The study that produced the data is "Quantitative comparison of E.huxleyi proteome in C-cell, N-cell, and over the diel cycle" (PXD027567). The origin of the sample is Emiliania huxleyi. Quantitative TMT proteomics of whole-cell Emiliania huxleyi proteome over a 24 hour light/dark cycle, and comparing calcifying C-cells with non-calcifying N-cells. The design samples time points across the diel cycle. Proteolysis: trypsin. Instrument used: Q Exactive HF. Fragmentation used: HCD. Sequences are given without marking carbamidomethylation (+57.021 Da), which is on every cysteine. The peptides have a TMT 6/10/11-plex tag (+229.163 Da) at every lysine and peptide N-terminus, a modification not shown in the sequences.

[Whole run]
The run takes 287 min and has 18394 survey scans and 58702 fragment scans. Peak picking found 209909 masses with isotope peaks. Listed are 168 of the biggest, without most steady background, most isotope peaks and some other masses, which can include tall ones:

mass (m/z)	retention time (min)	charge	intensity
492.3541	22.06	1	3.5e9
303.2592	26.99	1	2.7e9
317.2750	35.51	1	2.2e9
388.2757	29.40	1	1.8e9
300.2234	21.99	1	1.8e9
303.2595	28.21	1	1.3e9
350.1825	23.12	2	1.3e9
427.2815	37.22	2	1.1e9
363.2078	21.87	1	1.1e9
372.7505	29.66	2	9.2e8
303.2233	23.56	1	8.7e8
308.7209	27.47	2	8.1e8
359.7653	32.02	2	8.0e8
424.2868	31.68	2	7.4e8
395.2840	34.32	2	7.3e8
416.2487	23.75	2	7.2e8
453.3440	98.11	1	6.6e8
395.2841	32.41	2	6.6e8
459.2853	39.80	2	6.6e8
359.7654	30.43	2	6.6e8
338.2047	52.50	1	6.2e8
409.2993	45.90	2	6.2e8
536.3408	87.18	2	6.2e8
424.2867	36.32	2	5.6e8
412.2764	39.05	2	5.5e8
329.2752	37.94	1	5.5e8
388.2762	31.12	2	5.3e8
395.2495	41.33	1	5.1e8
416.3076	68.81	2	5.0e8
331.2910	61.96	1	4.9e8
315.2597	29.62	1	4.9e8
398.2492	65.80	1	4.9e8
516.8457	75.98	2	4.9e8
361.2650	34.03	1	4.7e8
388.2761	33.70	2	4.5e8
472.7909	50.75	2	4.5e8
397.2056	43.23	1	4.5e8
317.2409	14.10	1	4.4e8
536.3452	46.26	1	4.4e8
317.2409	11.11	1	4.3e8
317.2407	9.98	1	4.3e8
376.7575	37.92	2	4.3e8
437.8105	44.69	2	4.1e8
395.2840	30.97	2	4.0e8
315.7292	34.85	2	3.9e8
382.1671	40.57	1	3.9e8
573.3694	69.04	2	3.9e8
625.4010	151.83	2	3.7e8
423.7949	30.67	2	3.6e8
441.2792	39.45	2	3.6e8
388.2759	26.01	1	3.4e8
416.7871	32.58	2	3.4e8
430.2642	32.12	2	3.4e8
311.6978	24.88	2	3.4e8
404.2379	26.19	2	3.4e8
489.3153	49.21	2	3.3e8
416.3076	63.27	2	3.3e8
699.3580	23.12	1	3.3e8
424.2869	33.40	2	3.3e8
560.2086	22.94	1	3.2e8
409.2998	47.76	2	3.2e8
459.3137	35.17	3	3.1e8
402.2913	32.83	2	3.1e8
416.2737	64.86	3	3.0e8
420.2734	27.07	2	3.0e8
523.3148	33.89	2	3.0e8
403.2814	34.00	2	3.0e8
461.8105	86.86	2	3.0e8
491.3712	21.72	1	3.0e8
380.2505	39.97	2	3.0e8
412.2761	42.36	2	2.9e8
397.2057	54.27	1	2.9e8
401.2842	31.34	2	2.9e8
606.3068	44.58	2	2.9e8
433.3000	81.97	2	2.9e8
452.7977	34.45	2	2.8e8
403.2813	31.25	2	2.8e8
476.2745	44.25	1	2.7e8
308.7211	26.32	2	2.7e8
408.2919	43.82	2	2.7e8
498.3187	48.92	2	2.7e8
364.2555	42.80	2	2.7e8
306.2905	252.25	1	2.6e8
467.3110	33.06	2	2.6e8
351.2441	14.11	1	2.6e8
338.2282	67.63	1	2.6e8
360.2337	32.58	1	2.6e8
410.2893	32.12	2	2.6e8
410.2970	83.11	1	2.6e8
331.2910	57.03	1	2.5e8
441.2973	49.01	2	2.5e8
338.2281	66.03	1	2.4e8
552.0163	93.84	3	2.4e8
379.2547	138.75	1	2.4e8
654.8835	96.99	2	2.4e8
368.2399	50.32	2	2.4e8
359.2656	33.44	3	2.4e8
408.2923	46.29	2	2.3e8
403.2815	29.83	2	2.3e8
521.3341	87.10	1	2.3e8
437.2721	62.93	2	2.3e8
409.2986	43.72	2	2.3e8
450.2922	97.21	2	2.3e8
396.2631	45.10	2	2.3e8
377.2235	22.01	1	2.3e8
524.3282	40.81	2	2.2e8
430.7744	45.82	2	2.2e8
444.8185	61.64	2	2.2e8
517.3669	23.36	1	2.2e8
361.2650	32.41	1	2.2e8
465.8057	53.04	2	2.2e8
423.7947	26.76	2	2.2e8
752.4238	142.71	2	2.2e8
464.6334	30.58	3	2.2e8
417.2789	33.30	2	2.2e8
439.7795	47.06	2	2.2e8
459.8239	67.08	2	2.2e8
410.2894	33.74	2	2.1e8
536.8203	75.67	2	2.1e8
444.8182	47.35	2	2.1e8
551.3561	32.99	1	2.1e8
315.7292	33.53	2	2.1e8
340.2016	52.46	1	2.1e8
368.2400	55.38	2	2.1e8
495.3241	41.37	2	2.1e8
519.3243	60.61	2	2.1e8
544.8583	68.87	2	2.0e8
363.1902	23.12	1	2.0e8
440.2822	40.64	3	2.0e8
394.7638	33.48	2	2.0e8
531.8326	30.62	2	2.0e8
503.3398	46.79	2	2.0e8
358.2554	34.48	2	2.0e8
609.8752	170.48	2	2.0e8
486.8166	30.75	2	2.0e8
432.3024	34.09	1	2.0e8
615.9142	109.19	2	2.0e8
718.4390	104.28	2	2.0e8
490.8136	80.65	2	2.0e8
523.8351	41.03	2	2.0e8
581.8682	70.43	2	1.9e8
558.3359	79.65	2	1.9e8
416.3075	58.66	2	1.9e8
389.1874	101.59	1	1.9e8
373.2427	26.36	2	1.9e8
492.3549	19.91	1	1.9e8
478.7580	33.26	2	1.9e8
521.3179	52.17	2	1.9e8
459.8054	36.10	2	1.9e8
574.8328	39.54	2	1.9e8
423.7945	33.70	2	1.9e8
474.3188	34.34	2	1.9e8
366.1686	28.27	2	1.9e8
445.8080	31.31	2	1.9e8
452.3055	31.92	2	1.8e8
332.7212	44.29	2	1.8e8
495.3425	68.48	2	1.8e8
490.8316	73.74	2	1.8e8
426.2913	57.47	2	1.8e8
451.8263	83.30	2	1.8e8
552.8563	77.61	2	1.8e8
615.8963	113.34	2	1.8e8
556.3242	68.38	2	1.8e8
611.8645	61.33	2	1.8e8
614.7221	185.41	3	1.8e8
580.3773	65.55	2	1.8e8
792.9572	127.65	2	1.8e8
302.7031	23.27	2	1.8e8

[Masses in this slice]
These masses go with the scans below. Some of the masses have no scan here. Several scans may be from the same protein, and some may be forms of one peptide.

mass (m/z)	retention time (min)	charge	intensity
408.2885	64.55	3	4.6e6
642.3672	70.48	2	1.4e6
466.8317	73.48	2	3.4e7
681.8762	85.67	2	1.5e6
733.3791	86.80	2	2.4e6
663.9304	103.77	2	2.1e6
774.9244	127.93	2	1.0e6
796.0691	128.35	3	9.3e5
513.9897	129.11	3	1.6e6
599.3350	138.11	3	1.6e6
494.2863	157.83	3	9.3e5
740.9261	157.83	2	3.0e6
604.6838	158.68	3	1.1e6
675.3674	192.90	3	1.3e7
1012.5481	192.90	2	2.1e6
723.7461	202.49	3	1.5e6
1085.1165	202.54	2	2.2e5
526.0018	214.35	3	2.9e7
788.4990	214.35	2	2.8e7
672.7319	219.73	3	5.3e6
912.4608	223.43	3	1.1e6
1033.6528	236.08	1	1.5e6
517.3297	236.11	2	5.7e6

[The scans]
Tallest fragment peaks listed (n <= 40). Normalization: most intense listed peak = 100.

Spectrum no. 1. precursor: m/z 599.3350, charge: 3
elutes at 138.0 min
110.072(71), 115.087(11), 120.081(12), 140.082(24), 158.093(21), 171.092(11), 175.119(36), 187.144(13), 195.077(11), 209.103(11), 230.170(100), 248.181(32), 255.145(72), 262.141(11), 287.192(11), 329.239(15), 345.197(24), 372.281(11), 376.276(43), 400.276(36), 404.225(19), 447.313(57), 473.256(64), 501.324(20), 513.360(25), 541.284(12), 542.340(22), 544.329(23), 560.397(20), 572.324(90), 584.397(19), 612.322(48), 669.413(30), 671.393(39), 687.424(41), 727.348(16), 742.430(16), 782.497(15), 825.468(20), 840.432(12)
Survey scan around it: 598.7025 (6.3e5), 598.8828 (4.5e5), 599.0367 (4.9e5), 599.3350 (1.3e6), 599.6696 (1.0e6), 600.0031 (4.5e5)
Leading candidate: DQVVATLLDAHTQR
How sure: high, 99%
Source protein: Uncharacterized protein (EMIHUDRAFT_234356, R1EQX7)
Labelled peaks: Imm-H = 110.072 | y1-NH3 = 158.093 | y1 = 175.119 | int(AH) = 209.103 | cleaved tag = 230.170 | y4-H2O 2+ = 262.141 | b1 = 345.197 | y3 = 404.225 | b2 = 473.256 | y4 = 541.284 | a3 = 544.329 | b3 = 572.324 | y5 = 612.322 | b4 = 671.393 | y6 = 727.348 | b5 = 742.430 | b6-H2O = 825.468 | y7 = 840.432

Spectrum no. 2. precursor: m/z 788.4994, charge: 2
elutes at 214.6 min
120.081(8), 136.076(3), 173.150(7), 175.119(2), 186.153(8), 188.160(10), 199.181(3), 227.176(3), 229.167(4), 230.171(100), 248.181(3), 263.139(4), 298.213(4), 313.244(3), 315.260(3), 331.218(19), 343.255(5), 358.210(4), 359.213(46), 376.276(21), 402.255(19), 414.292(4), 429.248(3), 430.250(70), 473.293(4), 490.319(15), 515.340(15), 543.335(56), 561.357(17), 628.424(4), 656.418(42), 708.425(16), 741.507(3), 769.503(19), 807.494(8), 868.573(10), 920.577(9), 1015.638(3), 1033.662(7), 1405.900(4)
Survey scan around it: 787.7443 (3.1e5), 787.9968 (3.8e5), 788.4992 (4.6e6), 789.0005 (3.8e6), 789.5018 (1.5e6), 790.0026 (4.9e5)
Leading candidate: EAILLVFANK
How sure: medium, 70%
Runners-up: EALLLVFANK (very low, 25%)
Source protein: ADP-ribosylation factor (EHUX00137_LOCUS43148, A0A7S3X2B6)
Labelled peaks for the first candidate: Imm-F = 120.081 | int(IL-CO) = 199.181 | int(IL) = 227.176 | cleaved tag = 230.171 | int(AIL) = 298.213 | a1 = 331.218 | b1 = 359.213 | y1 = 376.276 | a2 = 402.255 | b2 = 430.250 | y2-NH3 = 473.293 | y2 = 490.319 | a3 = 515.340 | b3 = 543.335 | y3 = 561.357 | a4 = 628.424 | b4 = 656.418 | y4 = 708.425 | a5 = 741.507 | b5 = 769.503 | y5 = 807.494 | b6 = 868.573 | y6 = 920.577 | b7 = 1015.638 | y7 = 1033.662

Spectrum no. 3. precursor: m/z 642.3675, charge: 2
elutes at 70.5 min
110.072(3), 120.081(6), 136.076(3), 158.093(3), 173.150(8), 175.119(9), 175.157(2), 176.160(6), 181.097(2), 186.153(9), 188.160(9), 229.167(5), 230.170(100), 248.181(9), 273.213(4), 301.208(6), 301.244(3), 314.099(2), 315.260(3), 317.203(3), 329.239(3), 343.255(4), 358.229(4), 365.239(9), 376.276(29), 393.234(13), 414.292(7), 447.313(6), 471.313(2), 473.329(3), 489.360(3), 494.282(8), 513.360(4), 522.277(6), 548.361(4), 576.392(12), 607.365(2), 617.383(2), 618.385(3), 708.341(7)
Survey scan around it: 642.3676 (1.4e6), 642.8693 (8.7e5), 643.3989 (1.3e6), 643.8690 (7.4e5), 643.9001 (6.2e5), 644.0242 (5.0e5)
Leading candidate: YEADSLK
How sure: high, 99%
Source protein: BTB domain-containing protein (EHUX00137_LOCUS46929, A0A7S3U170)
Labelled peaks: Imm-Y = 136.076 | cleaved tag = 230.170 | a1 = 365.239 | y1 = 376.276 | b1 = 393.234 | y2 = 489.360 | a2 = 494.282 | b2 = 522.277 | y3 = 576.392 | b4 = 708.341

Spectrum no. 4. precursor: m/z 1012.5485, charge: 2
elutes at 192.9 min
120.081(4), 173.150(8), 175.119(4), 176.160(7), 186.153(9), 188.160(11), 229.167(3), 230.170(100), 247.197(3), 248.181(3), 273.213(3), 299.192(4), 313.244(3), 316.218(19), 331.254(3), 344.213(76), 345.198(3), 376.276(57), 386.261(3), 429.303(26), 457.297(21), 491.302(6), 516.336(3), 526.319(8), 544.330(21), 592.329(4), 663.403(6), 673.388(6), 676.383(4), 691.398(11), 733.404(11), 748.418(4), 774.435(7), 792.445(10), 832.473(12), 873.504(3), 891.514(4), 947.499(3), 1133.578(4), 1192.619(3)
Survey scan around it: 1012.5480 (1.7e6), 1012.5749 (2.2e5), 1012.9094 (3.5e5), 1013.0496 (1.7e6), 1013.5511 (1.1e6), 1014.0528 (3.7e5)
Leading candidate: NISFTVWDVGGQDK
How sure: high, 99%
Source protein: ADP-ribosylation factor (EHUX00137_LOCUS43148, A0A7S3X2B6)
Labelled peaks: Imm-F = 120.081 | cleaved tag = 230.170 | a1 = 316.218 | b1 = 344.213 | y1 = 376.276 | a2 = 429.303 | b2 = 457.297 | y2 = 491.302 | a3 = 516.336 | b3-H2O = 526.319 | b3 = 544.330 | a4 = 663.403 | b4-H2O = 673.388 | y4 = 676.383 | b4 = 691.398 | y5 = 733.404 | b5-H2O = 774.435 | b5 = 792.445 | y6 = 832.473 | b6-H2O = 873.504 | b6 = 891.514 | y7 = 947.499 | y8 = 1133.578 | b8 = 1192.619

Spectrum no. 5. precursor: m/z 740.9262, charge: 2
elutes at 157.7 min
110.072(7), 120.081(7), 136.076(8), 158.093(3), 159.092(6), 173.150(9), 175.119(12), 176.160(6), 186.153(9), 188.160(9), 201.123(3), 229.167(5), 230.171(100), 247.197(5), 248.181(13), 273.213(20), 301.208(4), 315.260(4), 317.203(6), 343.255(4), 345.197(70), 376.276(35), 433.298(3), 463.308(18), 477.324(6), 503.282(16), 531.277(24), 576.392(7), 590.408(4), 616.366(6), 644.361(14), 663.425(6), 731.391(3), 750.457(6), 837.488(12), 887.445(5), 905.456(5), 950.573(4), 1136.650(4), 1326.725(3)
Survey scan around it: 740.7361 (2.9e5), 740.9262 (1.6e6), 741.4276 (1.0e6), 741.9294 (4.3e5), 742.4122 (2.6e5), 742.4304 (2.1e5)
Leading candidate: DWLSSSLSK
How sure: high, 99%
Source protein: ADP-ribosylation factor (EHUX00137_LOCUS43148, A0A7S3X2B6)
Labelled peaks: Imm-W = 159.092 | int(LS) = 201.123 | cleaved tag = 230.171 | a1 = 317.203 | b1 = 345.197 | y1 = 376.276 | y2 = 463.308 | a2 = 503.282 | b2 = 531.277 | y3 = 576.392 | a3 = 616.366 | b3 = 644.361 | y4 = 663.425 | b4 = 731.391 | y5 = 750.457 | y6 = 837.488 | b6-H2O = 887.445 | b6 = 905.456 | y7 = 950.573 | y8 = 1136.650

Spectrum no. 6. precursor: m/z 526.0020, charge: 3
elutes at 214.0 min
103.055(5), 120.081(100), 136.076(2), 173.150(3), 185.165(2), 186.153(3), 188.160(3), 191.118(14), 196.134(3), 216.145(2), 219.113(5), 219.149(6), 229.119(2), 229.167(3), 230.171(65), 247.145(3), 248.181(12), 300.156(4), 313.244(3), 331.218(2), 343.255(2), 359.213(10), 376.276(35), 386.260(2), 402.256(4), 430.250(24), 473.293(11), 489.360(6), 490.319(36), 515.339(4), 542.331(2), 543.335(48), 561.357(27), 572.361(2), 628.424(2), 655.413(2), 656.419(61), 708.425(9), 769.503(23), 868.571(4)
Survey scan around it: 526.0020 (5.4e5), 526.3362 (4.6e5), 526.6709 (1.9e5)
Leading candidate: EAILLVFANK
How sure: medium, 70%
Runners-up: EALLLVFANK (very low, 25%)
Source protein: ADP-ribosylation factor (EHUX00137_LOCUS43148, A0A7S3X2B6)
Labelled peaks for the first candidate: Imm-F = 120.081 | int(FA-CO) = 191.118 | int(FA) = 219.113 | int(VF-CO) = 219.149 | cleaved tag = 230.171 | int(VF) = 247.145 | a1 = 331.218 | b1 = 359.213 | y1 = 376.276 | a2 = 402.256 | b2 = 430.250 | y2-NH3 = 473.293 | y2 = 490.319 | a3 = 515.339 | b3 = 543.335 | y3 = 561.357 | a4 = 628.424 | b4 = 656.419 | y4 = 708.425 | b5 = 769.503 | b6 = 868.571

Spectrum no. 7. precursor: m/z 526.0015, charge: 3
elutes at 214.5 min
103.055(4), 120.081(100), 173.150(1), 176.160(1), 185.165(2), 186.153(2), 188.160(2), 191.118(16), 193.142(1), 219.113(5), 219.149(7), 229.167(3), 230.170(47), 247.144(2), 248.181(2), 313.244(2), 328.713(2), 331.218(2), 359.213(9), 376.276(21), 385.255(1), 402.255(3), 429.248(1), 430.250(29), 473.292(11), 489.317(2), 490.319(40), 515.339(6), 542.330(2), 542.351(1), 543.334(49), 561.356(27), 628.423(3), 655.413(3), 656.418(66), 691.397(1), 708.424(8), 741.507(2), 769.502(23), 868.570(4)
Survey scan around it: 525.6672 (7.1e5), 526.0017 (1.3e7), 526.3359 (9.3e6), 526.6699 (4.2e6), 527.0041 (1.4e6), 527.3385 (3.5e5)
Leading candidate: EAILLVFANK
How sure: medium, 70%
Runners-up: EALLLVFANK (very low, 25%)
Source protein: ADP-ribosylation factor (EHUX00137_LOCUS43148, A0A7S3X2B6)
Labelled peaks for the first candidate: Imm-F = 120.081 | int(FA-CO) = 191.118 | int(FA) = 219.113 | int(VF-CO) = 219.149 | cleaved tag = 230.170 | int(VF) = 247.144 | a1 = 331.218 | b1 = 359.213 | y1 = 376.276 | a2 = 402.255 | b2 = 430.250 | y2-NH3 = 473.292 | y2 = 490.319 | a3 = 515.339 | b3 = 543.334 | y3 = 561.356 | a4 = 628.423 | b4 = 656.418 | y4-NH3 = 691.397 | y4 = 708.424 | a5 = 741.507 | b5 = 769.502 | b6 = 868.570

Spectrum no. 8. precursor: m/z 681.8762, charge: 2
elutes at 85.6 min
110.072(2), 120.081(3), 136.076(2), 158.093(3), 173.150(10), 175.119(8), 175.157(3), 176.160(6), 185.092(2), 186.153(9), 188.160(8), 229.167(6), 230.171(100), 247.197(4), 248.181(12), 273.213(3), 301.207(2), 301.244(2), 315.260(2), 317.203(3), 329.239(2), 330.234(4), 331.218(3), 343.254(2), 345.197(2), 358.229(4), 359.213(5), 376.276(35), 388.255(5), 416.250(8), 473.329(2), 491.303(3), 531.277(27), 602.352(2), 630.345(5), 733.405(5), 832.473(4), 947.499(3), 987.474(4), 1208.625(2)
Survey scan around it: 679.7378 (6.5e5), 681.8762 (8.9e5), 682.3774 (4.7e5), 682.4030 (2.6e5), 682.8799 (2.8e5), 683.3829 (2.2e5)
Compared with scan 4, the neutral mass is about 661.34 Da lighter. Shared peaks include scan 4's y1, y2, y5, y6 and y7. Moved by the same mass: that scan's b8 to 531.277 (b2 here).
Leading candidate: WDVGGQDK
How sure: high, 98%
Source protein: ADP-ribosylation factor (EHUX00137_LOCUS43148, A0A7S3X2B6)
Labelled peaks: cleaved tag = 230.171 | y1 = 376.276 | a1 = 388.255 | b1 = 416.250 | y2 = 491.303 | b2 = 531.277 | a3 = 602.352 | b3 = 630.345 | y5 = 733.405 | y6 = 832.473 | y7 = 947.499 | b7 = 987.474

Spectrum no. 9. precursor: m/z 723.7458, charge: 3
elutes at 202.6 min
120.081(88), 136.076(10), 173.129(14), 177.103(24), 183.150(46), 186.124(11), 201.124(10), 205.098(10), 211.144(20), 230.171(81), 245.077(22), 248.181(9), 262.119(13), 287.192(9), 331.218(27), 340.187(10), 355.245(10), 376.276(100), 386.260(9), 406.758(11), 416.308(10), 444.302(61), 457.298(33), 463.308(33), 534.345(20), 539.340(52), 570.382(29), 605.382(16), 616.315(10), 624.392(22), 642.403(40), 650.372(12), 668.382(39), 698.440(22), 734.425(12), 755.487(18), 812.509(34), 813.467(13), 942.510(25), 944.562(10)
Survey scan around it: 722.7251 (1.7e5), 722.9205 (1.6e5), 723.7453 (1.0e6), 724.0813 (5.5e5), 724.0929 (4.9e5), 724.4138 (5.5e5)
Leading candidate: TIPTIGFNVETVEYK
How sure: high, 99%
Source protein: ADP-ribosylation factor (EHUX00137_LOCUS43148, A0A7S3X2B6)
Labelled peaks: Imm-F = 120.081 | Imm-Y = 136.076 | int(TV-CO) = 173.129 | int(GF-CO) = 177.103 | int(IP-CO) = 183.150 | int(TV) = 201.124 | int(GF) = 205.098 | int(IP) = 211.144 | cleaved tag = 230.171 | int(FN) = 262.119 | b1 = 331.218 | y1 = 376.276 | a2 = 416.308 | b2 = 444.302 | y2 = 539.340 | b4-H2O = 624.392 | b4 = 642.403 | y3-H2O = 650.372 | y3 = 668.382 | b5 = 755.487 | b6 = 812.509

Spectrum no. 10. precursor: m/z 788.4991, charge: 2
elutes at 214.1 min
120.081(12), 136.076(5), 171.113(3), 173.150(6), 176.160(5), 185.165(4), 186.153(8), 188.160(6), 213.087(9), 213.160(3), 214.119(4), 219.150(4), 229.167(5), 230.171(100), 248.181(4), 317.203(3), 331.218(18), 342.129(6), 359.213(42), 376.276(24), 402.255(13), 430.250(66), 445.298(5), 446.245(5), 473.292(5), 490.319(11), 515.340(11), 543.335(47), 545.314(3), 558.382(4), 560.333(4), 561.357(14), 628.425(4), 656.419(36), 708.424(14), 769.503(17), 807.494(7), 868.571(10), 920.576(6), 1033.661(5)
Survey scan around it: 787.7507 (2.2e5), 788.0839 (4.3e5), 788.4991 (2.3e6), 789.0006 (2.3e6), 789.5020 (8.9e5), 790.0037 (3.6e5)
Leading candidate: EAILLVFANK
How sure: medium, 70%
Runners-up: EALLLVFANK (very low, 25%)
Source protein: ADP-ribosylation factor (EHUX00137_LOCUS43148, A0A7S3X2B6)
Labelled peaks for the first candidate: Imm-F = 120.081 | int(LV-CO) = 185.165 | int(LV) = 213.160 | cleaved tag = 230.171 | a1 = 331.218 | b1 = 359.213 | y1 = 376.276 | a2 = 402.255 | b2 = 430.250 | y2-NH3 = 473.292 | y2 = 490.319 | a3 = 515.340 | b3 = 543.335 | y3 = 561.357 | a4 = 628.425 | b4 = 656.419 | y4 = 708.424 | b5 = 769.503 | y5 = 807.494 | b6 = 868.571 | y6 = 920.576 | y7 = 1033.661

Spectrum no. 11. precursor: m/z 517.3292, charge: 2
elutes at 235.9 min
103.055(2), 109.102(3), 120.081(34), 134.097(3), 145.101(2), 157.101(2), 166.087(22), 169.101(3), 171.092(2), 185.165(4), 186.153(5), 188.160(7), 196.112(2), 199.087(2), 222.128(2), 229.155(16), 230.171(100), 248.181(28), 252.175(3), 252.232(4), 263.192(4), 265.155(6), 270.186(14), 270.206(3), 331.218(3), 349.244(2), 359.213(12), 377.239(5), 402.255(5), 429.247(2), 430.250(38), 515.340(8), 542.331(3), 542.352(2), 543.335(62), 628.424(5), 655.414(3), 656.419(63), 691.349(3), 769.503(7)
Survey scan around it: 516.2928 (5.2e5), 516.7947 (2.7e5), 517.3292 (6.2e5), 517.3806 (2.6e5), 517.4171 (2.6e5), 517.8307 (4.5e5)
Leading candidate: EAILLVF
How sure: high, 98%
Source protein: ADP-ribosylation factor (EHUX00137_LOCUS43148, A0A7S3X2B6)
Labelled peaks: Imm-F = 120.081 | y1 = 166.087 | cleaved tag = 230.171 | y2 = 265.155 | a1 = 331.218 | b1 = 359.213 | a2 = 402.255 | b2 = 430.250 | a3 = 515.340 | b3 = 543.335 | a4 = 628.424 | b4 = 656.419 | b5 = 769.503

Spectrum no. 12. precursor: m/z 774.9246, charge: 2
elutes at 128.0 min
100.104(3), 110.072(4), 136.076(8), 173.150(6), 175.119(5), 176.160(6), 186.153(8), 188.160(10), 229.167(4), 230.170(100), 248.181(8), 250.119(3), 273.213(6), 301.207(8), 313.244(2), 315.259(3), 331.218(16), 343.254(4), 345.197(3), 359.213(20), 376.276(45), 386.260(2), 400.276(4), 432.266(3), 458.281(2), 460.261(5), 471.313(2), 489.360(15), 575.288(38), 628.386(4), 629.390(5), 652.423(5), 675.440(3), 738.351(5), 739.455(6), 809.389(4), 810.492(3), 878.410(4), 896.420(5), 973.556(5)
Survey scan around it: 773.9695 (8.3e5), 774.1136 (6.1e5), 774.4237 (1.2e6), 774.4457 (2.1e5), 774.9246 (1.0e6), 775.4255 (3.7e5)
Leading candidate: ETDYASYLK picked at isotope +1
How sure: high, 99%
Source protein: Uncharacterized protein (EMIHUDRAFT_234356, R1EQX7)
Labelled peaks: Imm-Y = 136.076 | cleaved tag = 230.170 | a1 = 331.218 | b1 = 359.213 | y1 = 376.276 | a2 = 432.266 | b2 = 460.261 | y2 = 489.360 | b3 = 575.288 | y3 = 652.423 | b4 = 738.351 | y4 = 739.455 | b5 = 809.389 | y5 = 810.492 | b6-H2O = 878.410 | b6 = 896.420 | y6 = 973.556

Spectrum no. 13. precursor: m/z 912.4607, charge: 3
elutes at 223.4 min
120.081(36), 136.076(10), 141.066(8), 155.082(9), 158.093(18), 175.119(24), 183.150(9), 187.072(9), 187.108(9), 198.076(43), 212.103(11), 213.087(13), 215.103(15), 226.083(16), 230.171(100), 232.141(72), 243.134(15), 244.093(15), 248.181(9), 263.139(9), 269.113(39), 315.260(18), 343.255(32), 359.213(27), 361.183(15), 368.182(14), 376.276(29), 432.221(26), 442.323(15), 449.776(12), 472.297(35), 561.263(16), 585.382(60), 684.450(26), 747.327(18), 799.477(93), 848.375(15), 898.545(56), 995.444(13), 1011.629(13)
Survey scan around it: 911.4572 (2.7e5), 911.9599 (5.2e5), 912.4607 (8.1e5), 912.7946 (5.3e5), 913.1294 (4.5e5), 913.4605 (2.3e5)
Leading candidate: ELLVDVLEGANEQTFTGEEAEGR
How sure: high, 99%
Source protein: Uncharacterized protein (EMIHUDRAFT_234356, R1EQX7)
Labelled peaks: Imm-F = 120.081 | y1-NH3 = 158.093 | y1 = 175.119 | int(EG) = 187.072 | int(VD-CO) = 187.108 | int(VD) = 215.103 | int(NE-H2O) = 226.083 | cleaved tag = 230.171 | y2 = 232.141 | int(LE) = 243.134 | int(NE) = 244.093 | b1 = 359.213 | y3 = 361.183 | y4 = 432.221 | b2 = 472.297 | y5 = 561.263 | b3 = 585.382 | b4 = 684.450 | y7 = 747.327 | b5 = 799.477 | y8 = 848.375 | b6 = 898.545 | y9 = 995.444 | b7 = 1011.629

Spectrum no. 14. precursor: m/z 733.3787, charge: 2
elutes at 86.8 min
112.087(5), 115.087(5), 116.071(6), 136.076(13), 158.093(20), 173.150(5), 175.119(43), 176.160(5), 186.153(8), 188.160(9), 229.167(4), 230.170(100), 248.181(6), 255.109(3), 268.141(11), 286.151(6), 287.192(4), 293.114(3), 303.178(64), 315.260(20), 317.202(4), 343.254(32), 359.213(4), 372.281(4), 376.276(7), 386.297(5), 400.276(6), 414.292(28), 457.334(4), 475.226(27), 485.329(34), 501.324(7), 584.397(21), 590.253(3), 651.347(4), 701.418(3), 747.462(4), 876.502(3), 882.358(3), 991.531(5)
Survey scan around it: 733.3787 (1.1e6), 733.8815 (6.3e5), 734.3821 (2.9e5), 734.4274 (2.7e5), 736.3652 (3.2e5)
Leading candidate: LAAVYEDGDGAR
How sure: high, 99%
Source protein: Uncharacterized protein (EMIHUDRAFT_234356, R1EQX7)
Labelled peaks: Imm-R-NH3 = 112.087 | Imm-Y = 136.076 | y1-NH3 = 158.093 | y1 = 175.119 | cleaved tag = 230.170 | y3-NH3 = 286.151 | int(YE) = 293.114 | y3 = 303.178 | a1 = 315.260 | b1 = 343.254 | a2 = 386.297 | b2 = 414.292 | a3 = 457.334 | y5 = 475.226 | b3 = 485.329 | b4 = 584.397 | y6 = 590.253 | b5 = 747.462 | b6 = 876.502 | y8 = 882.358 | b7 = 991.531

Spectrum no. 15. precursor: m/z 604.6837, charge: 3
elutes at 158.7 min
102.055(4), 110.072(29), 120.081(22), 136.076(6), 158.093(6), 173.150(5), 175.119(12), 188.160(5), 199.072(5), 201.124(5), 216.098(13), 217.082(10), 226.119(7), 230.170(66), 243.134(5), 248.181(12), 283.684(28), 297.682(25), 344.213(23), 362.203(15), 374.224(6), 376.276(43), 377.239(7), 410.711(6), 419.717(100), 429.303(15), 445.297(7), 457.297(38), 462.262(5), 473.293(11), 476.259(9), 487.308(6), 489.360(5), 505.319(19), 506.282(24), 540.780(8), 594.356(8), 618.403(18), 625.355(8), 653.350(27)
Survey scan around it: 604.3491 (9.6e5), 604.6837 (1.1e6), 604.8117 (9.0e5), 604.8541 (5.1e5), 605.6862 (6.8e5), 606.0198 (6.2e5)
Leading candidate: NLHEDLEILEK picked at isotope +1
How sure: high, 99%
Source protein: Uncharacterized protein (EMIHUDRAFT_234356, R1EQX7)
Labelled peaks: Imm-E = 102.055 | Imm-H = 110.072 | cleaved tag = 230.170 | int(LE) = 243.134 | b3 2+ = 297.682 | b1 = 344.213 | b4 2+ = 362.203 | y1 = 376.276 | b5-H2O 2+ = 410.711 | b5 2+ = 419.717 | a2 = 429.303 | b2 = 457.297 | b6 2+ = 476.259 | y6 2+ = 487.308 | y2 = 505.319 | b7 2+ = 540.780 | b3 = 594.356 | y3 = 618.403

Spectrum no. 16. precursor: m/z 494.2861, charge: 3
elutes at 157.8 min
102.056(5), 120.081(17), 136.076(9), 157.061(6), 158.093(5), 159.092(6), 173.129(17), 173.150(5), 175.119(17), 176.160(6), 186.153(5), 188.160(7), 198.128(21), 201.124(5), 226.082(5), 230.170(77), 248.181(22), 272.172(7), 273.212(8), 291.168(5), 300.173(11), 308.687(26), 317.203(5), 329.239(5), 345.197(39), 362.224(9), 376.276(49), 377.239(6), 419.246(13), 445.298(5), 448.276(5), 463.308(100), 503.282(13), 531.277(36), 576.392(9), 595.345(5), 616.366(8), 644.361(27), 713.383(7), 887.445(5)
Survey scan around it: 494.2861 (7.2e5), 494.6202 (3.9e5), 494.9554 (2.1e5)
Same neutral mass as scan 5, at another charge and at about the same time. Recurring here: scan 5's b1, b2, b3, y1, y2 and y3.
Leading candidate: DWLSSSLSK
How sure: high, 99%
Source protein: ADP-ribosylation factor (EHUX00137_LOCUS43148, A0A7S3X2B6)
Labelled peaks: Imm-W = 159.092 | int(LS-CO) = 173.129 | int(LS) = 201.124 | cleaved tag = 230.170 | int(WL) = 300.173 | a1 = 317.203 | b1 = 345.197 | y1 = 376.276 | y6 2+ = 419.246 | y2-H2O = 445.298 | y2 = 463.308 | a2 = 503.282 | b2 = 531.277 | y3 = 576.392 | a3 = 616.366 | b3 = 644.361 | b4-H2O = 713.383 | b6-H2O = 887.445

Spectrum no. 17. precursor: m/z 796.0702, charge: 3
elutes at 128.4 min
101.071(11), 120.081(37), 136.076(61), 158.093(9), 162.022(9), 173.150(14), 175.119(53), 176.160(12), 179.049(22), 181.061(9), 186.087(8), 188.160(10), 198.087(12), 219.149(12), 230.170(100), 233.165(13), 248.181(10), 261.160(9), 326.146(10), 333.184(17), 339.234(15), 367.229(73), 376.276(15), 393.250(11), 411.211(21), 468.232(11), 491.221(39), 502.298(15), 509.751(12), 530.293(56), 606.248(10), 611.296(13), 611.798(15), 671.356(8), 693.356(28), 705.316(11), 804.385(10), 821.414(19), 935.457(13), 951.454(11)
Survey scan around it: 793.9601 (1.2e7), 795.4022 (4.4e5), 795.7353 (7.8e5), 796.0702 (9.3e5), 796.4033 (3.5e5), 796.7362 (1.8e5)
Leading candidate: HYYQNTQGVIFVVDSNDR picked at isotope +2
How sure: high, 99%
Source protein: ADP-ribosylation factor (EHUX00137_LOCUS43148, A0A7S3X2B6)
Labelled peaks: Imm-Q = 101.071 | Imm-F = 120.081 | Imm-Y = 136.076 | y1-NH3 = 158.093 | y1 = 175.119 | int(QG) = 186.087 | cleaved tag = 230.170 | int(IF-CO) = 233.165 | int(IF) = 261.160 | a1 = 339.234 | b1 = 367.229 | b4 2+ = 411.211 | b5 2+ = 468.232 | y4 = 491.221 | a2 = 502.298 | b6-H2O 2+ = 509.751 | b2 = 530.293 | y5 = 606.248 | b8 2+ = 611.296 | b8 2+ isotope = 611.798 | b3 = 693.356 | y6 = 705.316 | y7 = 804.385 | b4 = 821.414 | b5 = 935.457 | y8 = 951.454

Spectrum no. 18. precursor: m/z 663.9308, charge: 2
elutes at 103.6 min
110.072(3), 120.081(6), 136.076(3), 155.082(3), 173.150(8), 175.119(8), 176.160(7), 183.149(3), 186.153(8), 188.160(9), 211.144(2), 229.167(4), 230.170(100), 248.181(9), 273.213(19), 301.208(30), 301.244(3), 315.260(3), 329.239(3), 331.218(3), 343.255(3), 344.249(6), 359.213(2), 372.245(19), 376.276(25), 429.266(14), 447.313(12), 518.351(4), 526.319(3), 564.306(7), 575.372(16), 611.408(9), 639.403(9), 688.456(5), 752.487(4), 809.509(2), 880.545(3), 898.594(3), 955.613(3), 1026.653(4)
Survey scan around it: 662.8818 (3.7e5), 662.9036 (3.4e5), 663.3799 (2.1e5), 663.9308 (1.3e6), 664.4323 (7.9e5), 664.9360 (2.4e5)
Leading candidate: no confident match

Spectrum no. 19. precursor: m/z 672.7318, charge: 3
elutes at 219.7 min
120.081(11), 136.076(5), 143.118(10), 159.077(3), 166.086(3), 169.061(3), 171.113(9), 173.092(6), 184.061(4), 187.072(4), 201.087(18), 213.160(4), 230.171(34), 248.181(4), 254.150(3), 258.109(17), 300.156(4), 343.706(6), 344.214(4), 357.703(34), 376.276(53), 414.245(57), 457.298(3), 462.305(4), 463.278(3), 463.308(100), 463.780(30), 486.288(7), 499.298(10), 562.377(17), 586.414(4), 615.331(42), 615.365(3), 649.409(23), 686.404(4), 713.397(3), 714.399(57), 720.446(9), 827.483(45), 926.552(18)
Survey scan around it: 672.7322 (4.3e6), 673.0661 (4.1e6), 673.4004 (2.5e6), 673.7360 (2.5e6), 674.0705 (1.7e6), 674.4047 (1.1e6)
Leading candidate: no reliable match

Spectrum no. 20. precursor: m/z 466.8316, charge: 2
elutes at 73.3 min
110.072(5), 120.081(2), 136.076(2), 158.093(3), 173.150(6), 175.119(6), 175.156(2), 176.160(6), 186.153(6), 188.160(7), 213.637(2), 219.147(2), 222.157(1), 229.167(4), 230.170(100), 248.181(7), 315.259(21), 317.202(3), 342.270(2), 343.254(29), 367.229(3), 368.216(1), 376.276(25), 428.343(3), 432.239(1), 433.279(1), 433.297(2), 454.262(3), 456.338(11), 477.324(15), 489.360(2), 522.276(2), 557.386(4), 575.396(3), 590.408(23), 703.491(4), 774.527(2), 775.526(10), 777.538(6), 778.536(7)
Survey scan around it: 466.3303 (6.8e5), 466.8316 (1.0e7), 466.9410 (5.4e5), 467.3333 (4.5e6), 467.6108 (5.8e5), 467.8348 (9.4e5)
Leading candidate: no confident match

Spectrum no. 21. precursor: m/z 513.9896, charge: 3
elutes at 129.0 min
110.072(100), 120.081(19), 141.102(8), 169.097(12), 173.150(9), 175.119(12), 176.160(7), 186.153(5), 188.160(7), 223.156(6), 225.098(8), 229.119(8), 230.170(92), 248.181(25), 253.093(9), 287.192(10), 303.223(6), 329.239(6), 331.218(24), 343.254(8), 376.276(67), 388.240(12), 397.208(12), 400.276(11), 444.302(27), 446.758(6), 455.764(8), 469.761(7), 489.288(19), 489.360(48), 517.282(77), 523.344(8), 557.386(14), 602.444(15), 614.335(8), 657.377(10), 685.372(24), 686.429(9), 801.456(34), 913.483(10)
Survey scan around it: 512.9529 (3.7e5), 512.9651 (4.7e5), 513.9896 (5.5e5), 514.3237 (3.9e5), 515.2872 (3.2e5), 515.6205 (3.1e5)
Leading candidate: TLIEDHLIK
How sure: high, 99%
Source protein: BTB domain-containing protein (EHUX00137_LOCUS46929, A0A7S3U170)
Labelled peaks: Imm-H = 110.072 | int(DH-CO) = 225.098 | cleaved tag = 230.170 | int(DH) = 253.093 | a1 = 303.223 | b1 = 331.218 | y1 = 376.276 | b2 = 444.302 | b6 2+ = 469.761 | y2 = 489.360 | b3 = 557.386 | y3 = 602.444 | b4 = 686.429 | b5 = 801.456

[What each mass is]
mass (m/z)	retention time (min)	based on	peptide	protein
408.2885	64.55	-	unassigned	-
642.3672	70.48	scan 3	YEADSLK	BTB domain-containing protein (A0A7S3U170)
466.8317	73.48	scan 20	unassigned	-
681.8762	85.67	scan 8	WDVGGQDK	ADP-ribosylation factor (A0A7S3X2B6)
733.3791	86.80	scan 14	LAAVYEDGDGAR	Uncharacterized protein (R1EQX7)
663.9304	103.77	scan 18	unassigned	-
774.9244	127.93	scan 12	ETDYASYLK picked at isotope +1	Uncharacterized protein (R1EQX7)
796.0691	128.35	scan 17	HYYQNTQGVIFVVDSNDR picked at isotope +2	ADP-ribosylation factor (A0A7S3X2B6)
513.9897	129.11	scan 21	TLIEDHLIK	BTB domain-containing protein (A0A7S3U170)
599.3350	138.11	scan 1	DQVVATLLDAHTQR	Uncharacterized protein (R1EQX7)
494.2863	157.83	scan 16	DWLSSSLSK	ADP-ribosylation factor (A0A7S3X2B6)
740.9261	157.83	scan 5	DWLSSSLSK	ADP-ribosylation factor (A0A7S3X2B6)
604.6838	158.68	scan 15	NLHEDLEILEK picked at isotope +1	Uncharacterized protein (R1EQX7)
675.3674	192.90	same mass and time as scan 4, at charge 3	NISFTVWDVGGQDK	ADP-ribosylation factor (A0A7S3X2B6)
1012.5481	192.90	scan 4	NISFTVWDVGGQDK	ADP-ribosylation factor (A0A7S3X2B6)
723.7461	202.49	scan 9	TIPTIGFNVETVEYK	ADP-ribosylation factor (A0A7S3X2B6)
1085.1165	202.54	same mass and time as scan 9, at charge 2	TIPTIGFNVETVEYK	ADP-ribosylation factor (A0A7S3X2B6)
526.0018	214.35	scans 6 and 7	EAILLVFANK (I or L uncertain)	ADP-ribosylation factor (A0A7S3X2B6)
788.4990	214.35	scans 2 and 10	EAILLVFANK (I or L uncertain)	ADP-ribosylation factor (A0A7S3X2B6)
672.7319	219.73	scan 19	unassigned	-
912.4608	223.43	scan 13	ELLVDVLEGANEQTFTGEEAEGR	Uncharacterized protein (R1EQX7)
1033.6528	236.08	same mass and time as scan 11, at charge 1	EAILLVF	ADP-ribosylation factor (A0A7S3X2B6)
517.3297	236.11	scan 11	EAILLVF	ADP-ribosylation factor (A0A7S3X2B6)

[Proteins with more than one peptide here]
- Scans 1, 12, 13, 14 and 15: 5 peptides of Uncharacterized protein (EMIHUDRAFT_234356, R1EQX7). These scans cover residues 11-21, 44-57, 61-72, 114-136 and 156-164 of its 173 residues.
- Scans 2, 4, 5, 6, 7, 8, 9, 10, 11, 16 and 17: 7 peptides of ADP-ribosylation factor (EHUX00137_LOCUS43148, A0A7S3X2B6). These scans cover residues 69-97, 104-121, 142-151 and 195-203 of its 206 residues.
- Scans 3 and 21: 2 peptides of BTB domain-containing protein (EHUX00137_LOCUS46929, A0A7S3U170). These scans cover residues 111-126 of its 258 residues.